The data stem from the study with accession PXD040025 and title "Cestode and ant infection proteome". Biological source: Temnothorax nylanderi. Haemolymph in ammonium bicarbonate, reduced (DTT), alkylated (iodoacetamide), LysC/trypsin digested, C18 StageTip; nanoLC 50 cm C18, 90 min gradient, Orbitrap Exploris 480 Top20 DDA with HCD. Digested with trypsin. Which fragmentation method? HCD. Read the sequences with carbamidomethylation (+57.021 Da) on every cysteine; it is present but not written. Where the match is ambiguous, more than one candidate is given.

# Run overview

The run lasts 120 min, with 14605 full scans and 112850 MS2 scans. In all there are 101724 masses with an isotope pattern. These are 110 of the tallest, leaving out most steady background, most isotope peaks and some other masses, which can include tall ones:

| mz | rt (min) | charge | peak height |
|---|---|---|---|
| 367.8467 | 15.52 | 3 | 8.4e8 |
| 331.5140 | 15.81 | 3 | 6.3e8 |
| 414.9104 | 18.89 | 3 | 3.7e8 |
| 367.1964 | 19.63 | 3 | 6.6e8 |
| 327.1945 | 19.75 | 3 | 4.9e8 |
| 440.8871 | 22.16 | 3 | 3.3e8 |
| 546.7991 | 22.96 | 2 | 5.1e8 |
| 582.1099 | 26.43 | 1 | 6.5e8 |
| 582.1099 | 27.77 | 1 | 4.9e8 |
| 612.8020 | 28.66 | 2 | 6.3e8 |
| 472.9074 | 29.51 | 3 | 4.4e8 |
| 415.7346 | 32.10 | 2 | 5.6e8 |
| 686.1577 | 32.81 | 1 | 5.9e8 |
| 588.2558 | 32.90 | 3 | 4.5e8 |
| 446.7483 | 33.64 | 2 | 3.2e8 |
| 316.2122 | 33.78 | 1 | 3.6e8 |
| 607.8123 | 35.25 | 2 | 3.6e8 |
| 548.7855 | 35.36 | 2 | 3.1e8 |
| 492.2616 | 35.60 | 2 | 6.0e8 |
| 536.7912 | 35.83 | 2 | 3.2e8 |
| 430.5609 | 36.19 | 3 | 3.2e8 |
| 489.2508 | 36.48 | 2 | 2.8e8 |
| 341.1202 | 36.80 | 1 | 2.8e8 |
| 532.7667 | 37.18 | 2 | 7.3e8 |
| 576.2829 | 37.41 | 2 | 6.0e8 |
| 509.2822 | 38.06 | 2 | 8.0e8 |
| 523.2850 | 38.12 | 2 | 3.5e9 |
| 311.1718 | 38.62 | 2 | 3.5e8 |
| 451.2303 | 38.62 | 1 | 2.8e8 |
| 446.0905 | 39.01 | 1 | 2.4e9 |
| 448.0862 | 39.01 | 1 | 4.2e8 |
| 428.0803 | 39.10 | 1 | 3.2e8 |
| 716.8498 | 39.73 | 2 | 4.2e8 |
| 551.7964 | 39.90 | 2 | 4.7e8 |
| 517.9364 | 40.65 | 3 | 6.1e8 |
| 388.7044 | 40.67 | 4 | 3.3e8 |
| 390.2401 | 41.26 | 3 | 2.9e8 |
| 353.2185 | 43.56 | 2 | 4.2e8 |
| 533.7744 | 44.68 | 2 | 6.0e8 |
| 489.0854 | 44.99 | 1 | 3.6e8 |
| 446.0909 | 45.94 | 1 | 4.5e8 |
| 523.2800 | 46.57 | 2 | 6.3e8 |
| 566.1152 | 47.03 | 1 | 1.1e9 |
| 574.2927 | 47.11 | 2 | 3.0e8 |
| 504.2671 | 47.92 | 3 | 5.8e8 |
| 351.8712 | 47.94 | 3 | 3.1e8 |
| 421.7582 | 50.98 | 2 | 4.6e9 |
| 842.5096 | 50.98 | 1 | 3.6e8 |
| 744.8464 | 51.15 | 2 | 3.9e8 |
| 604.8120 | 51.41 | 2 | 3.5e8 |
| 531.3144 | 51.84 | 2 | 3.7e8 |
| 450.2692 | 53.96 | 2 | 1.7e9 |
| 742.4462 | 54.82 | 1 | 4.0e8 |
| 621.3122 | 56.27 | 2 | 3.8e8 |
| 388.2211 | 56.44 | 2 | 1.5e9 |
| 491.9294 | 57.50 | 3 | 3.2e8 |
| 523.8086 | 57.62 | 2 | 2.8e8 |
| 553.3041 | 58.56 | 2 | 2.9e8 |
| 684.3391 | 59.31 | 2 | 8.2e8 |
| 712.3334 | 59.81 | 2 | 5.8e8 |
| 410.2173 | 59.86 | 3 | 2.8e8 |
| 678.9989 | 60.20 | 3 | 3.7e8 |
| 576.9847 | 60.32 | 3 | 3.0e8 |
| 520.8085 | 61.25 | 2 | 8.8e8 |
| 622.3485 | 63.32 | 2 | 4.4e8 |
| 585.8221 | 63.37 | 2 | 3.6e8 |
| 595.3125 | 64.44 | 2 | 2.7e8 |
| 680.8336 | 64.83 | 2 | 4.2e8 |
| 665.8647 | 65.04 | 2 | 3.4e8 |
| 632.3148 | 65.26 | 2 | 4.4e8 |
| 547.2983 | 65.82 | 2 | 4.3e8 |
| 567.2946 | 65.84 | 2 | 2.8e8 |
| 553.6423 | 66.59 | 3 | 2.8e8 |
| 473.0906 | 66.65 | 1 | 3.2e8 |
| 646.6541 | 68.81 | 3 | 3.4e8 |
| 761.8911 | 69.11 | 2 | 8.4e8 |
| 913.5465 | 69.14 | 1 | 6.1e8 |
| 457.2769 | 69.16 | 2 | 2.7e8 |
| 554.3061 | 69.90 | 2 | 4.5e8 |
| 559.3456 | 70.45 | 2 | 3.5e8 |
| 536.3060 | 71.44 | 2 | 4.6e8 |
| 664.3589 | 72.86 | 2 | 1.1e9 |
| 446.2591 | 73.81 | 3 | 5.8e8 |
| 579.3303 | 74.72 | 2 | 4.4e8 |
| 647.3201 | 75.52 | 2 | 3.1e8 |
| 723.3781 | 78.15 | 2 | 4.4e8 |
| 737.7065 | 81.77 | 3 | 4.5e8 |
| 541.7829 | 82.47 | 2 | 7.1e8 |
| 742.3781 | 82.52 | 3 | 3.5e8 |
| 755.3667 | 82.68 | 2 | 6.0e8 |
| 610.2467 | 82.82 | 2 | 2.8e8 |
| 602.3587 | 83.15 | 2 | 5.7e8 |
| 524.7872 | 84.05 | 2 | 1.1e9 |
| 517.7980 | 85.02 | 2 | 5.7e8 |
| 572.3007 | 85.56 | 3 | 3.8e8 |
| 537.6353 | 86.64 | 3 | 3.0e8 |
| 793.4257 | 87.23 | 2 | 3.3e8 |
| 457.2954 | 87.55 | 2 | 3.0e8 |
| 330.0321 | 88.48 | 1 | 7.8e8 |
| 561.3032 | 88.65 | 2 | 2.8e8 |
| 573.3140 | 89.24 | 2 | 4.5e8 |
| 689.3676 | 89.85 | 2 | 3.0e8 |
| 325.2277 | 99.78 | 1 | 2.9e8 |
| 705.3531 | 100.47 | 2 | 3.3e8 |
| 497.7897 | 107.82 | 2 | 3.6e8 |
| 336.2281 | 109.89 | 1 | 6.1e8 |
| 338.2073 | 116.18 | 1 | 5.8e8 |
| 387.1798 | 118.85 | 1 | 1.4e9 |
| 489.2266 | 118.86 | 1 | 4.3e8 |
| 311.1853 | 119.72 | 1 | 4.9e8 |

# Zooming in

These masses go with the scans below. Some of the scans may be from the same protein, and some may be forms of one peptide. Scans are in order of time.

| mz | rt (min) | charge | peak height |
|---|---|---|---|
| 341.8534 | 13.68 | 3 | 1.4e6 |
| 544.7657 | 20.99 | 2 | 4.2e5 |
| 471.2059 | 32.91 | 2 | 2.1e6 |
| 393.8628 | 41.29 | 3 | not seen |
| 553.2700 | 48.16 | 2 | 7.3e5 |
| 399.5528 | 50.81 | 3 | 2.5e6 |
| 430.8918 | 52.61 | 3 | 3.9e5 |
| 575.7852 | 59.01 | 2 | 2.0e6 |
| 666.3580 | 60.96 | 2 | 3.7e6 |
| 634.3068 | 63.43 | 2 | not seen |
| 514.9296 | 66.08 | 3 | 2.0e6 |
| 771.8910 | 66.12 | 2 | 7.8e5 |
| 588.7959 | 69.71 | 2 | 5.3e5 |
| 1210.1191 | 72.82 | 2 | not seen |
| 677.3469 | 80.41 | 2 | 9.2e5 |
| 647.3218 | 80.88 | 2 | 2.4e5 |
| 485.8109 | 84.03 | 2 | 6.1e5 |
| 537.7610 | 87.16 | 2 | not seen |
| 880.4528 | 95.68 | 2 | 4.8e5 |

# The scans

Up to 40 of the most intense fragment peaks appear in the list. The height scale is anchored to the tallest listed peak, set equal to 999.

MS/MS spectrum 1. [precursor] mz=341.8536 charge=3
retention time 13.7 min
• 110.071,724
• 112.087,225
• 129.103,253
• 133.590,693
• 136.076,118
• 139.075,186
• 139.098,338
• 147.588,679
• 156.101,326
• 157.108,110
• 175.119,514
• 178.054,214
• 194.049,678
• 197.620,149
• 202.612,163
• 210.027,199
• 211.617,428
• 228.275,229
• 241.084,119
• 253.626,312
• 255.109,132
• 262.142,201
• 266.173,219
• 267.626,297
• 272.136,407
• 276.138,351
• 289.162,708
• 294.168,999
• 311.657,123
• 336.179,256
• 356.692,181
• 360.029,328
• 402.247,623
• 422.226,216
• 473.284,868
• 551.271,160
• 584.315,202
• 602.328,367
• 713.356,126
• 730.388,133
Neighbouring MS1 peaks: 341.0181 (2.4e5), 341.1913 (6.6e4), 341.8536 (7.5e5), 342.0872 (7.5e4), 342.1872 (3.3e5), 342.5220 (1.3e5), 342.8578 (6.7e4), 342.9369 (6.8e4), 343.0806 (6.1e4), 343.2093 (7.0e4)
Top candidate: RHQEAINR 0.99
Ion assignments: 294.168 is b2, 473.284 is y4, 110.071 is imm H, 289.162 is y2, 147.588 is b2²⁺, 402.247 is y3, 175.119 is y1, 211.617 is b3²⁺, 272.136 is y2-NH3, 602.328 is y5, 276.138 is b4²⁺, 267.626 is b4-NH3²⁺, 336.179 is precursor-NH3³⁺, 112.087 is imm R-NH3, 266.173 is a2, 422.226 is b3, 584.315 is y5-H2O, 139.075 is b2-NH3²⁺, 356.692 is y6-H2O²⁺, 202.612 is b3-H2O²⁺, 551.271 is b4, 730.388 is y6, 713.356 is y6-NH3, 311.657 is b5²⁺, 157.108 is y1-H2O

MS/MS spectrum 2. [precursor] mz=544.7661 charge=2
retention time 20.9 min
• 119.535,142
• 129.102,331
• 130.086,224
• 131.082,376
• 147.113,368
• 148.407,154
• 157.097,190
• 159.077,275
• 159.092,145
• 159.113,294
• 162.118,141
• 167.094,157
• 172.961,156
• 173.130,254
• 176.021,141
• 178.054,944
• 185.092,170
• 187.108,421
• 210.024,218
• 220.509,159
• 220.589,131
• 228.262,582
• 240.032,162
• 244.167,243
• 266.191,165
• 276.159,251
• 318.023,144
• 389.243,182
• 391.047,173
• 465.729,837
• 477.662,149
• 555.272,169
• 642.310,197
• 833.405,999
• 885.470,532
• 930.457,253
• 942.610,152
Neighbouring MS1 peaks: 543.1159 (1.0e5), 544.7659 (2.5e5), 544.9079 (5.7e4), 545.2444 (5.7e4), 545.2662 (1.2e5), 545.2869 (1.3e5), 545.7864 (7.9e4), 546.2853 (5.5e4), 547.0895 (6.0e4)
Top candidate: ASPSQNDIEK 0.85
Ion assignments: 833.405 is y7, 465.729 is y8²⁺, 131.082 is a2, 147.113 is y1, 129.102 is y1-H2O, 159.077 is b2, 930.457 is y8, 276.159 is y2, 130.086 is y1-NH3, 389.243 is y3

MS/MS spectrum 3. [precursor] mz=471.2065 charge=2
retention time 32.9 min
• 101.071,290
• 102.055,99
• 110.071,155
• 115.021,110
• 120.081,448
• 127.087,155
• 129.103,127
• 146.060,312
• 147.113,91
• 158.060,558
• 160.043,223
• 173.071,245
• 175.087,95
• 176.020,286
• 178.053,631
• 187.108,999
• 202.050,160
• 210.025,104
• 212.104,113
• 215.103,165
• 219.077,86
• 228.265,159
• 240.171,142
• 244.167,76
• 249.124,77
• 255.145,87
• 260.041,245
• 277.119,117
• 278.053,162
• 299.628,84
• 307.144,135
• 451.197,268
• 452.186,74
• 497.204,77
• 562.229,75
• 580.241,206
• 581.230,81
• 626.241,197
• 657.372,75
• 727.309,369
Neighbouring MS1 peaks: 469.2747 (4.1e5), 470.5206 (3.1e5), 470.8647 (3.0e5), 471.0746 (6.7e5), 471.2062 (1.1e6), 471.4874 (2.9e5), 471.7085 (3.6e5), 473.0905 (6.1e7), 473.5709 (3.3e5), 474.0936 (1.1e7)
Top candidate: DVFEGSCK 0.99
Ion assignments: 187.108 is a2, 120.081 is imm F, 727.309 is y6, 451.197 is y4, 580.241 is y5, 215.103 is b2, 307.144 is y2, 129.103 is y1-H2O, 102.055 is imm E, 147.113 is y1, 562.229 is y5-H2O

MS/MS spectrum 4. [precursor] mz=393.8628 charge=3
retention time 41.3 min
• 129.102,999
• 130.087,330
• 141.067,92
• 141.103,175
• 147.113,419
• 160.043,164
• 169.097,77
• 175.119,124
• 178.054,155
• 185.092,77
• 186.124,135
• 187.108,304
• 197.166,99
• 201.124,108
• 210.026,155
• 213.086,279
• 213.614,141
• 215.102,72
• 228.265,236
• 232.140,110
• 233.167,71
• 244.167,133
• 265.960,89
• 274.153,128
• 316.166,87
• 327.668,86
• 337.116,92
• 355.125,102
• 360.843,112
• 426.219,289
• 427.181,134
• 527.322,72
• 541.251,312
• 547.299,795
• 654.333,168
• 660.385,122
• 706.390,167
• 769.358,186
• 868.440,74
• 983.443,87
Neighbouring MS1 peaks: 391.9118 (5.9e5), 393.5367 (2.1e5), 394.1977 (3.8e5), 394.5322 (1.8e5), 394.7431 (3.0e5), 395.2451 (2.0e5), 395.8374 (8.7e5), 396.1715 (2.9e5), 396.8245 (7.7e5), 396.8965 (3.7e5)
Top candidate: VPDVDIDGHGR 0.99
Ion assignments: 541.251 is y5, 426.219 is y4, 769.358 is y7, 654.333 is y6, 213.614 is y4²⁺, 427.181 is PDVD internal, 175.119 is y1, 360.843 is y10³⁺, 232.140 is y2, 983.443 is y9, 327.668 is y6²⁺, 868.440 is y8

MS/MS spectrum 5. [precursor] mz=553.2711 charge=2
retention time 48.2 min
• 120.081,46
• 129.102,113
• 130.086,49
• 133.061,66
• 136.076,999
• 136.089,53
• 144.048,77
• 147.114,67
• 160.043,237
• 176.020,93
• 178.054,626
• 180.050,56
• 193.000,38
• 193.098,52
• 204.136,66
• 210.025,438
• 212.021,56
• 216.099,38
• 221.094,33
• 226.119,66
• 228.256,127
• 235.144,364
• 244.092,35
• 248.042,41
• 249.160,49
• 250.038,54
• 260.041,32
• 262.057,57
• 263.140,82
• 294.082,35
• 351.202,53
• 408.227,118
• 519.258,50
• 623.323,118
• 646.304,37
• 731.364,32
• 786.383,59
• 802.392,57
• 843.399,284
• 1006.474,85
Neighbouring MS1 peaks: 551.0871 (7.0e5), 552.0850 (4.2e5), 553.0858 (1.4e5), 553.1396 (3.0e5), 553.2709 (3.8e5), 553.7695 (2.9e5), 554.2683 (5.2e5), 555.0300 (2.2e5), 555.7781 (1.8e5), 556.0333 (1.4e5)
Top candidate: VYGYSQGFGK 0.99
Ion assignments: 136.076 is imm Y, 235.144 is a2, 843.399 is y8, 408.227 is y4, 623.323 is y6, 129.102 is y1-H2O, 1006.474 is y9, 263.140 is b2, 147.114 is y1, 204.136 is y2, 786.383 is y7, 351.202 is y3, 193.098 is YG-CO internal, 519.258 is y5-NH3, 130.086 is y1-NH3, 120.081 is imm F, 216.099 is SQ internal, 221.094 is YG internal

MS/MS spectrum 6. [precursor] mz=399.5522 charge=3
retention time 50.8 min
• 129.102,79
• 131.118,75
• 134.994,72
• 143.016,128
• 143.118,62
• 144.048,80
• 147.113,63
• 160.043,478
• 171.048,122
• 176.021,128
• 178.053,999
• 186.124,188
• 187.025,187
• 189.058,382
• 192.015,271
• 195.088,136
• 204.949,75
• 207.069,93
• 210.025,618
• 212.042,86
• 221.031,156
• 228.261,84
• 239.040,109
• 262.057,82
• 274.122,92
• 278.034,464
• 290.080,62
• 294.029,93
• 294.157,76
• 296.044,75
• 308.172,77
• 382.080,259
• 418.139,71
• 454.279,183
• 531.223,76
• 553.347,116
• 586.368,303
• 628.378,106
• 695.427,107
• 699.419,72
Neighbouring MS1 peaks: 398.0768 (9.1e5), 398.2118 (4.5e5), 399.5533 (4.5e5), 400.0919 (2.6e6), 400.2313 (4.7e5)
Top candidate: LCEQLVGHLK 0.90
Ion assignments: 454.279 is y4, 553.347 is y5, 274.122 is b2, 129.102 is y1-H2O, 531.223 is b4, 147.113 is y1

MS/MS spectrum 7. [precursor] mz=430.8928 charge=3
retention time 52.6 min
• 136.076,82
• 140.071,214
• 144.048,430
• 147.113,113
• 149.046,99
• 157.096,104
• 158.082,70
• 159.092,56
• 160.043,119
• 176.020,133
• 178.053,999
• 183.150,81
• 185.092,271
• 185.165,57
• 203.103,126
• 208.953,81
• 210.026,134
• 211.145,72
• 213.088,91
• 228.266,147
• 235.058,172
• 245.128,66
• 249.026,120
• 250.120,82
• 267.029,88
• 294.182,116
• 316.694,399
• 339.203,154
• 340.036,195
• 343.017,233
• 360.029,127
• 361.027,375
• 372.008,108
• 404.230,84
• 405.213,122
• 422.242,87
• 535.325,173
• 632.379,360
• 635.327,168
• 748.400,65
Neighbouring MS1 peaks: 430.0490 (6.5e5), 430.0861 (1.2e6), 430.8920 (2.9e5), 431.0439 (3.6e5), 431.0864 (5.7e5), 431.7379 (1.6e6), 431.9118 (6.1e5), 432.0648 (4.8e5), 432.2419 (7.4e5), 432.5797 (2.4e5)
Top candidate: SPNPFLPEHPR 0.90
Ion assignments: 185.092 is b2, 635.327 is y5, 157.096 is a2, 748.400 is y6

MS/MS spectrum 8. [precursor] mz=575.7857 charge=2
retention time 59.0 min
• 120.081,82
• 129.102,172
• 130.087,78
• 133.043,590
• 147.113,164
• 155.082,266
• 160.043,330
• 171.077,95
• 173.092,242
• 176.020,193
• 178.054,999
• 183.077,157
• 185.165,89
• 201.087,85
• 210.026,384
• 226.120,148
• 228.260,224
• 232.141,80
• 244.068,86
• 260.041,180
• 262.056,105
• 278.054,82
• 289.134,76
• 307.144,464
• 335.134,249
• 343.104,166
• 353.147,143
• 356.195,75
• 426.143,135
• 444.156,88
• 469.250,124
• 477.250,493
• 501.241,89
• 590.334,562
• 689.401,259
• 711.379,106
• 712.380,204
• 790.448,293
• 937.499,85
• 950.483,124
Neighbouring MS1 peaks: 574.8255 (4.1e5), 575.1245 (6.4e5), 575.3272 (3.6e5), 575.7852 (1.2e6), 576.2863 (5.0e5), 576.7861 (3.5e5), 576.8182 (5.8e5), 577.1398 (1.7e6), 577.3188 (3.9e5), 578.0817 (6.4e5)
Top candidate: EACTVLGLCK 0.99
Ion assignments: 133.043 is imm C(cam), 590.334 is y5, 477.250 is y4, 307.144 is y2, 790.448 is y7, 689.401 is y6, 173.092 is a2, 129.102 is y1-H2O, 343.104 is b3-H2O, 147.113 is y1, 183.077 is b2-H2O, 950.483 is y8, 444.156 is b4-H2O, 201.087 is b2, 130.087 is y1-NH3, 289.134 is y2-H2O

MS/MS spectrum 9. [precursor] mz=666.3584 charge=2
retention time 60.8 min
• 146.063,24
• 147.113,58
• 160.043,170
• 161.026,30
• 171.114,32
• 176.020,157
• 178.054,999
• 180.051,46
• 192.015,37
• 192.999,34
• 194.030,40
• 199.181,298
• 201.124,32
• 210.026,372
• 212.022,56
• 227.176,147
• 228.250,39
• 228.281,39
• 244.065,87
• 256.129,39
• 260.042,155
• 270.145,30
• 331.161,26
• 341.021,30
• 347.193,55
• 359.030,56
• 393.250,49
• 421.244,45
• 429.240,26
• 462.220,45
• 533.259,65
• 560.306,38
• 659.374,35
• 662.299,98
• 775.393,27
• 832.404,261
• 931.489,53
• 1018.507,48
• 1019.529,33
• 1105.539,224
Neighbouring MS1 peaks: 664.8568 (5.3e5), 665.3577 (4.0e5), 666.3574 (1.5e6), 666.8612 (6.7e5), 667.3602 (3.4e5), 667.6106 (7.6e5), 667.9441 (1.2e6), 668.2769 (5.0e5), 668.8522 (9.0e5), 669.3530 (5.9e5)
Top candidate: ILSSVGIEADAEK 0.99
Ion assignments: 199.181 is a2, 832.404 is y8, 1105.539 is y11, 227.176 is b2, 662.299 is y6, 533.259 is y5, 147.113 is y1, 347.193 is y3, 1018.507 is y10, 462.220 is y4, 331.161 is SSVG internal

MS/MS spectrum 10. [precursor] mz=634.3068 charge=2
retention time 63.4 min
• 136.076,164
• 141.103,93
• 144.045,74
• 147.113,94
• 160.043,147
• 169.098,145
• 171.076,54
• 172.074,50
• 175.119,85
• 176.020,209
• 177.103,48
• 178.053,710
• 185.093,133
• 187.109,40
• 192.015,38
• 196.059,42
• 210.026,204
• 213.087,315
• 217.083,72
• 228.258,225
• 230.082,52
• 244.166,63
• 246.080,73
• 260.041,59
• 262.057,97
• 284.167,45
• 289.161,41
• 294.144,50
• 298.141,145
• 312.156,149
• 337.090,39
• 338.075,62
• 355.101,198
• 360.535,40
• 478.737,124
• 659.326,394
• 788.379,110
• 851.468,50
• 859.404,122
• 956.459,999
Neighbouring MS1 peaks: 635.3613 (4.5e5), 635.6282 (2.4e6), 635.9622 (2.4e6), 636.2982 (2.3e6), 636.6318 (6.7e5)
Top candidate: DPVPAEPWSGGR 0.99
Ion assignments: 956.459 is y9, 659.326 is y6, 213.087 is b2, 312.156 is b3, 169.098 is PA internal, 298.141 is PAE internal, 185.093 is a2, 478.737 is y9²⁺, 859.404 is y8, 788.379 is y7, 141.103 is PA-CO internal, 175.119 is y1, 294.144 is b3-H2O, 289.161 is y3

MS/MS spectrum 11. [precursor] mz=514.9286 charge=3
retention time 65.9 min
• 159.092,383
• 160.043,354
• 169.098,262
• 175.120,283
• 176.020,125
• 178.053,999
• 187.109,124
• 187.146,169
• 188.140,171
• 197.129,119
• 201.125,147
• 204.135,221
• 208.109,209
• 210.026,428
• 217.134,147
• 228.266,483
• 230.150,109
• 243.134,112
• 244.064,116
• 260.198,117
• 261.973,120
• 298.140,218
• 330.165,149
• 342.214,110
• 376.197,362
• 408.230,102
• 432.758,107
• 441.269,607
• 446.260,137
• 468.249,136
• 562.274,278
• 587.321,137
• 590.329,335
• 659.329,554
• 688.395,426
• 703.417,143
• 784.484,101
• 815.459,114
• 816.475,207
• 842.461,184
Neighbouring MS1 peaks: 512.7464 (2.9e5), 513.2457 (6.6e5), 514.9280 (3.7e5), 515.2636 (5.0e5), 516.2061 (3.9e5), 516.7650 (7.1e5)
Compared with scan 10, this peptide measures about 275.16 Da heavier. Shared peaks include that scan's y1 and y6. Moved by the same mass: that scan's b3 to 587.321 (b5 here).
Top candidate: FKDPVPAEPWSGGR 0.90
Ion assignments: 659.329 is y6, 159.092 is imm W, 376.197 is y4, 175.120 is y1, 562.274 is y5, 298.140 is PAE internal, 330.165 is y6²⁺, 587.321 is b5

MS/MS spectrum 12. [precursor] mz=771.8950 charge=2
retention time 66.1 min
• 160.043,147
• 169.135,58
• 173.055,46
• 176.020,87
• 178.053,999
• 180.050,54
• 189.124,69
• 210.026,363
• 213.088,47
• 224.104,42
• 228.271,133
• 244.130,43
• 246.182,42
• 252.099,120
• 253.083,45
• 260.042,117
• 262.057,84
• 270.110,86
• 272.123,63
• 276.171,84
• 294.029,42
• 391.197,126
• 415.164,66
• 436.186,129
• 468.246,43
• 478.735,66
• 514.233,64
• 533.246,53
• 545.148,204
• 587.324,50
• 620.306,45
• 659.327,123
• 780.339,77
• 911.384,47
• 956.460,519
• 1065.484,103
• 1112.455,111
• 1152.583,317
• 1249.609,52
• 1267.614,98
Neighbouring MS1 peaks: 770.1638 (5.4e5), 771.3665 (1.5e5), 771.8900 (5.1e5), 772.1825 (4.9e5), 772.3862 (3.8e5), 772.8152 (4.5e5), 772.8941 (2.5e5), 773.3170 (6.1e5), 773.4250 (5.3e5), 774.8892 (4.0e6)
Against scan 10, the neutral mass is about 275.18 Da heavier. The peaks in common include scan 10's y6, y9 and y9²⁺. Moved by the same mass: scan 10's b3 to 587.324 (b5 here).
Top candidate: FKDPVPAEPWSGGR 0.50
Ion assignments: 956.460 is y9, 1152.583 is y11, 391.197 is b3, 659.327 is y6, 1267.614 is y12, 276.171 is b2, 478.735 is y9²⁺, 1249.609 is y12-H2O, 587.324 is b5

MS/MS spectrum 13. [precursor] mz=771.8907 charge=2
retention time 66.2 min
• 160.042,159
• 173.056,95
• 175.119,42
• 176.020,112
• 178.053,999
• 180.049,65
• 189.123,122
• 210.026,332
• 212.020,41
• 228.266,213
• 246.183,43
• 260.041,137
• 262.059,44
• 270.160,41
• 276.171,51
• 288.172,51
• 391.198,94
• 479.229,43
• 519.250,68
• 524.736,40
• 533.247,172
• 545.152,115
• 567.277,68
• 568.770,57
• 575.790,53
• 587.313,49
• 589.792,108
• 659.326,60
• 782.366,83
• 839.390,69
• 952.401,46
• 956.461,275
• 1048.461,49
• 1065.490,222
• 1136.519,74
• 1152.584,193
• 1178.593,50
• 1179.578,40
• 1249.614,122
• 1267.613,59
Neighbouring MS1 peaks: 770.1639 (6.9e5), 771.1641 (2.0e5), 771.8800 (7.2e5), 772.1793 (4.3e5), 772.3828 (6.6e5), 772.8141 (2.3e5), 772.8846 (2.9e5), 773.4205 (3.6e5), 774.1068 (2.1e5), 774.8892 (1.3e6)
Relative to scan 10, this peptide measures about 275.17 Da heavier. Recurring here: that scan's y1, y6 and y9.
Top candidate: FKDPVPAEPWSGGR 0.90
Ion assignments: 956.461 is y9, 1152.584 is y11, 391.198 is b3, 659.326 is y6, 1267.613 is y12, 276.171 is b2, 175.119 is y1

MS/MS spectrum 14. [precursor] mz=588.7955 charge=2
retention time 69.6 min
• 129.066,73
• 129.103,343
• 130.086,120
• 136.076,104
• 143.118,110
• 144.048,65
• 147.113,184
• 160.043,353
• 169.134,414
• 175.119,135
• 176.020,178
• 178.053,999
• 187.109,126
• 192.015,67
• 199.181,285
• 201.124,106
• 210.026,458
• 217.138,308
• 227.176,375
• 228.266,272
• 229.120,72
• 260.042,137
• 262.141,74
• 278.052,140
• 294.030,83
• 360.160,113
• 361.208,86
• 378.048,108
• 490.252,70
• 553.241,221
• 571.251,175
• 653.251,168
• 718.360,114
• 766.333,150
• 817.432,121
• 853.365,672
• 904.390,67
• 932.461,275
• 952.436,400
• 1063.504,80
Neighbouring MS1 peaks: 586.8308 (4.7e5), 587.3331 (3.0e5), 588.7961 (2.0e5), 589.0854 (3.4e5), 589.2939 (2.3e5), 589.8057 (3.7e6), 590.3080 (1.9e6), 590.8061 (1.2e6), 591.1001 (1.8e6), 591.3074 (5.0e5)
Top candidate: LMDVVEEVDK 0.99
Ion assignments: 129.103 is y1-H2O, 217.138 is a2, 932.461 is y8, 147.113 is y1, 817.432 is y7, 130.086 is y1-NH3, 718.360 is y6, 360.160 is b3, 361.208 is y3, 1063.504 is y9, 262.141 is y2, 490.252 is y4

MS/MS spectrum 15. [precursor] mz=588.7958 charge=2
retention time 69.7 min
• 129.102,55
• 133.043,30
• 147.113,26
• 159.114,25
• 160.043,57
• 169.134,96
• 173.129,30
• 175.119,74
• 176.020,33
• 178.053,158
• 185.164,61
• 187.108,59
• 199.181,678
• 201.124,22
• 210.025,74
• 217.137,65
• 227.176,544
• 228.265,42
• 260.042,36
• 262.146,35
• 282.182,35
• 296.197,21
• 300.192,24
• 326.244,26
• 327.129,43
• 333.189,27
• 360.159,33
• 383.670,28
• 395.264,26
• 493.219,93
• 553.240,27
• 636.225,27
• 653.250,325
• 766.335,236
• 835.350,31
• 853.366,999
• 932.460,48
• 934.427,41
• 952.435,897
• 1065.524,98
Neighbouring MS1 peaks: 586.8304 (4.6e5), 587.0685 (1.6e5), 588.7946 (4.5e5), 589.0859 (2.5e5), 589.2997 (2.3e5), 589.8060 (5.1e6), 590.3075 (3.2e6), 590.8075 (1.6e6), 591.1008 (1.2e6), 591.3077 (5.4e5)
Same precursor as scan 14 and at about the same time. Shared peaks include scan 14's b3, y1 and y8.
Top candidate: LMDVVEEVDK 0.90
Ion assignments: 217.137 is a2, 129.102 is y1-H2O, 932.460 is y8, 360.159 is b3, 147.113 is y1

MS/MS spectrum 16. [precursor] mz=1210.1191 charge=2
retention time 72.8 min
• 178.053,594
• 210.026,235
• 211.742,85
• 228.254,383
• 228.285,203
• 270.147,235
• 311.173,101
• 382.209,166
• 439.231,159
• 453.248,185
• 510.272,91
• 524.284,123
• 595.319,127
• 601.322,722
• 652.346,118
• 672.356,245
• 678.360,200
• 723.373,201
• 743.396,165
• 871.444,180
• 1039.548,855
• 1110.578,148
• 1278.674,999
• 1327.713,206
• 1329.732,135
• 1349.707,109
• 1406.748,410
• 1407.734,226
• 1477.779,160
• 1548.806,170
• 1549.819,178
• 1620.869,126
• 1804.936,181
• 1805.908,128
Top candidate: LSSMPVGGAAAAGAPAAPAGAAAPVEEK 0.90
Ion assignments: 1278.674 is y14, 1039.548 is y11, 601.322 is y5, 1406.748 is y16, 672.356 is y6, 270.147 is b3-H2O, 453.248 is PVGGAA internal, 1804.936 is y22, 871.444 is b10, 1549.819 is b19+i, 1548.806 is b19, 382.209 is PVGGA internal, 743.396 is y7, 1477.779 is y17, 439.231 is PAGAAA internal, 1110.578 is y12, 1349.707 is y15, 311.173 is PVGG internal

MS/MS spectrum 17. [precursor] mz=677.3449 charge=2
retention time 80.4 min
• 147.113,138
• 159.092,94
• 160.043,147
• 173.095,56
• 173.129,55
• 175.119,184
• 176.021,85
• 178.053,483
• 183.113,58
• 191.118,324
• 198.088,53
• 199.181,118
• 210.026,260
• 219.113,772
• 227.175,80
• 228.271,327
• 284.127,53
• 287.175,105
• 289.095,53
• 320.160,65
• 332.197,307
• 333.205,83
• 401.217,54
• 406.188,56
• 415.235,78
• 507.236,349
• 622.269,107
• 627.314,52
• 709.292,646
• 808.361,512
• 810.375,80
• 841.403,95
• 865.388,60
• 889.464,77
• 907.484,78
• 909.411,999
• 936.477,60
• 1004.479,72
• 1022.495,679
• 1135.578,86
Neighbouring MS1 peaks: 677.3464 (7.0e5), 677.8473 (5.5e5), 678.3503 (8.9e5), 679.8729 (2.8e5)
Top candidate: FAILTVSDTCAR 0.99
Ion assignments: 909.411 is y8, 219.113 is b2, 1022.495 is y9, 709.292 is y6, 808.361 is y7, 507.236 is y4, 191.118 is a2, 332.197 is b3, 175.119 is y1, 199.181 is IL-CO internal, 622.269 is y5, 1135.578 is y10, 227.175 is IL internal, 1004.479 is y9-H2O, 406.188 is y3

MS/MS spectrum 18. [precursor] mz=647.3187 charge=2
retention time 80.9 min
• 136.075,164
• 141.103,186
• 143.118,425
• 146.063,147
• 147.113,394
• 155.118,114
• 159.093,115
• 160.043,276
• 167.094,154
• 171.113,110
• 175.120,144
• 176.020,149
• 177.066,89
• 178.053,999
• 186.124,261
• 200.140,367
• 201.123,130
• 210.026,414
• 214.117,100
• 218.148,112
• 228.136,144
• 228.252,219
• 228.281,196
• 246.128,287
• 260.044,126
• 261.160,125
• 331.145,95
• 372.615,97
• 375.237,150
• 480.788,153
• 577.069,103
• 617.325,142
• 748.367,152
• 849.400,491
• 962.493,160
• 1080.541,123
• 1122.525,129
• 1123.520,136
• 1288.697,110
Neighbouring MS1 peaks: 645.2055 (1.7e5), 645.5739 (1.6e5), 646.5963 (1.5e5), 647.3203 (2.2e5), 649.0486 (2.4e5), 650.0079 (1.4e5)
Top candidate: GICLTMQQWR selected as M+1 0.99
Ion assignments: 849.400 is y6, 143.118 is a2, 962.493 is y7, 748.367 is y5, 175.120 is y1, 617.325 is y4, 1123.520 is y8+i, 1122.525 is y8, 159.093 is imm W, 171.113 is b2, 331.145 is b3

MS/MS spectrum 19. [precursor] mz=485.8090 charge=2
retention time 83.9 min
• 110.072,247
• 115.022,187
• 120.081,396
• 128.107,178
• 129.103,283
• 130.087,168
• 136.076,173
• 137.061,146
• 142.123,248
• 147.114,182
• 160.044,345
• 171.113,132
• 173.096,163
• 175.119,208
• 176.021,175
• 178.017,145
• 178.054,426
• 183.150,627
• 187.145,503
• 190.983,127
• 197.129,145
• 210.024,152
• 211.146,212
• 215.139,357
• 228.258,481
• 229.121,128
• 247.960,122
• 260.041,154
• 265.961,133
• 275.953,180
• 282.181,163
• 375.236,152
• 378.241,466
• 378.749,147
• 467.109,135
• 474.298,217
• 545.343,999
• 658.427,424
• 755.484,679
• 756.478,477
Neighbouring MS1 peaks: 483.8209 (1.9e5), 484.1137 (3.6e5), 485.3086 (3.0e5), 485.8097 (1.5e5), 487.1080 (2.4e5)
Top candidate: ITPLAVLSR selected as M+1 0.99
Ion assignments: 545.343 is y5, 755.484 is y7, 187.145 is a2, 378.241 is y7²⁺, 658.427 is y6, 215.139 is b2, 474.298 is y4, 175.119 is y1, 282.181 is PLA internal, 375.236 is y3, 197.129 is b2-H2O

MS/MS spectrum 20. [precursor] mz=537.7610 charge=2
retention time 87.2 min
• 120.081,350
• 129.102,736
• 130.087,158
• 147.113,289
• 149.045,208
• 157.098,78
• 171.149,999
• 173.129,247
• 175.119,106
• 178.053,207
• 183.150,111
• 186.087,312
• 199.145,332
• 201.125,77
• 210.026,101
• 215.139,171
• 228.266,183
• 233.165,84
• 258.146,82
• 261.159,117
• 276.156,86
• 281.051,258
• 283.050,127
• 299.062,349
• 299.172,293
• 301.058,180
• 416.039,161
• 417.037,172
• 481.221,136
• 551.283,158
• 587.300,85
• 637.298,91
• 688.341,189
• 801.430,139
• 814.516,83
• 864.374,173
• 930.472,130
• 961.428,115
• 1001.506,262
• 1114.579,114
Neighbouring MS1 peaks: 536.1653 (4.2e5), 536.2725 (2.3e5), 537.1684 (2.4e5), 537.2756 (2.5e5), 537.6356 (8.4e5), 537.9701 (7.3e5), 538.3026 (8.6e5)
Top candidate: IEDFFFEK 0.65
Ion assignments: 129.102 is y1-H2O, 120.081 is imm F, 147.113 is y1, 215.139 is a2, 130.087 is y1-NH3, 481.221 is y7²⁺, 961.428 is y7, 276.156 is y2, 258.146 is y2-H2O

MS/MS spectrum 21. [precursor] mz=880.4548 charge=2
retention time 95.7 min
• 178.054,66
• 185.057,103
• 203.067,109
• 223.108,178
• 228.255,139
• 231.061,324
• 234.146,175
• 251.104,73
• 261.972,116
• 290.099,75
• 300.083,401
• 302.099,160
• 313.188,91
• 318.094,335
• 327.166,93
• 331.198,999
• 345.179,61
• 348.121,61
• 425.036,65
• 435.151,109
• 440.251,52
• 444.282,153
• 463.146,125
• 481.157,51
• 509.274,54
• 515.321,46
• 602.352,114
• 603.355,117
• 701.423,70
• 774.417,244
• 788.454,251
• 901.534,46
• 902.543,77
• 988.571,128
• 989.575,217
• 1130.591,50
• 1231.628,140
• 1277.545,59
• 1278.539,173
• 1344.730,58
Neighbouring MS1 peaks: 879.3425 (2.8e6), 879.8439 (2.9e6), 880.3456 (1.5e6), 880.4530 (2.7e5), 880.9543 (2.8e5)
Top candidate: DGEILTNEIPEYPLR selected as M+1 0.85
Ion assignments: 774.417 is y6, 302.099 is b3, 1231.628 is y10, 1344.730 is y11, 1130.591 is y9

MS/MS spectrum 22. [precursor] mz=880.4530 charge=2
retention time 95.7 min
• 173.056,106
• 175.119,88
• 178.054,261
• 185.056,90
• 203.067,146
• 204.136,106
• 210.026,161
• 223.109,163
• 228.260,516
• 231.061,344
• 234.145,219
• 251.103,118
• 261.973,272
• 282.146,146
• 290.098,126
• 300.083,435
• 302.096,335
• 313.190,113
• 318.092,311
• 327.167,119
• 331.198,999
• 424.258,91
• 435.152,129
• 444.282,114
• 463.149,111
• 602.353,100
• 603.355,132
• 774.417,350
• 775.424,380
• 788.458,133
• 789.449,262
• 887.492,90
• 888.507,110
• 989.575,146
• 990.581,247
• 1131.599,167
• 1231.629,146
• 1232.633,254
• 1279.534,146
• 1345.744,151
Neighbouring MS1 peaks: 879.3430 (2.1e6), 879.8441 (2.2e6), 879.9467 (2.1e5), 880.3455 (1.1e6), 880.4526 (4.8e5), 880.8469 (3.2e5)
Top candidate: DGEILTNEIPEYPLR selected as M+1 0.80
Ion assignments: 775.424 is y6+i, 774.417 is y6, 302.096 is b3, 1232.633 is y10+i, 1231.629 is y10, 173.056 is b2, 887.492 is y7, 175.119 is y1

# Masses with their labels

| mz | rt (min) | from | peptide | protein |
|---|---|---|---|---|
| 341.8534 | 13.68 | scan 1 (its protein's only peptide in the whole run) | RHQEAINR | Regulatory protein zeste (A0A6J1PJT6) (rests on one peptide) |
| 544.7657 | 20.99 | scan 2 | ASPSQNDIEK | Large ribosomal subunit protein P2 (A0A6J1PWP8) |
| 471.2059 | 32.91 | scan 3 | DVFEGSCK | LOW QUALITY PROTEIN: uncharacterized protein LOC112465206 (A0A6J1R1C4) |
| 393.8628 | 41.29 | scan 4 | VPDVDIDGHGR | Aminopeptidase (A0A4S2JMT8) |
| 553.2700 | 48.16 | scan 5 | VYGYSQGFGK | Aminopeptidase (A0A4S2JMT8) |
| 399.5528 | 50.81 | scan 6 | LCEQLVGHLK | LOW QUALITY PROTEIN: uncharacterized protein LOC112465206 (A0A6J1R1C4) |
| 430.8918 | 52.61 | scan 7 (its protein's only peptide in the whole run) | SPNPFLPEHPR | Esterase e4 (A0A4S2L9F3) (rests on one peptide) |
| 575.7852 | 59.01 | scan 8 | EACTVLGLCK | LOW QUALITY PROTEIN: uncharacterized protein LOC112465206 (A0A6J1R1C4) |
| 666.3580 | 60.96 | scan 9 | ILSSVGIEADAEK | Large ribosomal subunit protein P2 (A0A6J1PWP8) |
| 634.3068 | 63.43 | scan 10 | DPVPAEPWSGGR | Carboxylic ester hydrolase (A0A6J1R7L5) |
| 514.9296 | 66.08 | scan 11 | FKDPVPAEPWSGGR | Carboxylic ester hydrolase (A0A6J1R7L5) |
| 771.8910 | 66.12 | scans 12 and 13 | FKDPVPAEPWSGGR | Carboxylic ester hydrolase (A0A6J1R7L5) |
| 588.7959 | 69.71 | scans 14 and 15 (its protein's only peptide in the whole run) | LMDVVEEVDK | Activated RNA polymerase II transcriptional coactivator p15 (A0A6J1R1E9) (rests on one peptide) |
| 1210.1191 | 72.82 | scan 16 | LSSMPVGGAAAAGAPAAPAGAAAPVEEK | Large ribosomal subunit protein P2 (A0A6J1PWP8) |
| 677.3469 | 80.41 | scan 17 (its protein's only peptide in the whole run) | FAILTVSDTCAR | Gephyrin-like isoform X2 (A0A6J1PW78) (rests on one peptide) |
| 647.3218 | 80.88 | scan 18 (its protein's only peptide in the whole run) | GICLTMQQWR selected as M+1 | Activated RNA polymerase II transcriptional coactivator p15 (A0A6J1R1E9) (rests on one peptide) |
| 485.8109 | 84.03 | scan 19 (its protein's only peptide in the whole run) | ITPLAVLSR selected as M+1 | Gephyrin-like isoform X2 (A0A6J1PW78) (rests on one peptide) |
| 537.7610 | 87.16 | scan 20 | IEDFFFEK (uncertain) | Endophilin-B1-like (A0A6J1PYX0), if the peptide is right |
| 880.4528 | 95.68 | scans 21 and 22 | DGEILTNEIPEYPLR selected as M+1 | LOW QUALITY PROTEIN: uncharacterized protein LOC112465206 (A0A6J1R1C4) |

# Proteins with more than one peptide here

- Scans 2, 9 and 16: 3 peptides of Large ribosomal subunit protein P2 (LOC112455742, A0A6J1PWP8, Temnothorax curvispinosus). These scans cover residues 16-38 and 62-89 of its 113 residues.
- Scans 3, 6, 8 and 21: 4 peptides of LOW QUALITY PROTEIN: uncharacterized protein LOC112465206 (LOC112465206, A0A6J1R1C4, Temnothorax curvispinosus). These scans cover residues 100-107, 294-303, 631-645 and 723-732 of its 2232 residues. Scan 22 may belong here too.
- Scans 4 and 5: 2 peptides of Aminopeptidase (DBV15_04668, A0A4S2JMT8, Temnothorax longispinosus). These scans cover residues 819-829 and 896-905 of its 948 residues.
- Scans 10, 11 and 13: 2 peptides of Carboxylic ester hydrolase (LOC112466655, A0A6J1R7L5, Temnothorax curvispinosus). These scans cover residues 46-59 of its 205 residues. Scan 12 may belong here too.
- Scans 14, 15 and 18: 2 peptides of Activated RNA polymerase II transcriptional coactivator p15 (LOC112465214, A0A6J1R1E9, Temnothorax curvispinosus). These scans cover residues 95-104 and 106-115 of its 121 residues.
- Scans 17 and 19: 2 peptides of Gephyrin-like isoform X2 (LOC112455656, A0A6J1PW78, Temnothorax curvispinosus). These scans cover residues 6-17 and 116-124 of its 620 residues.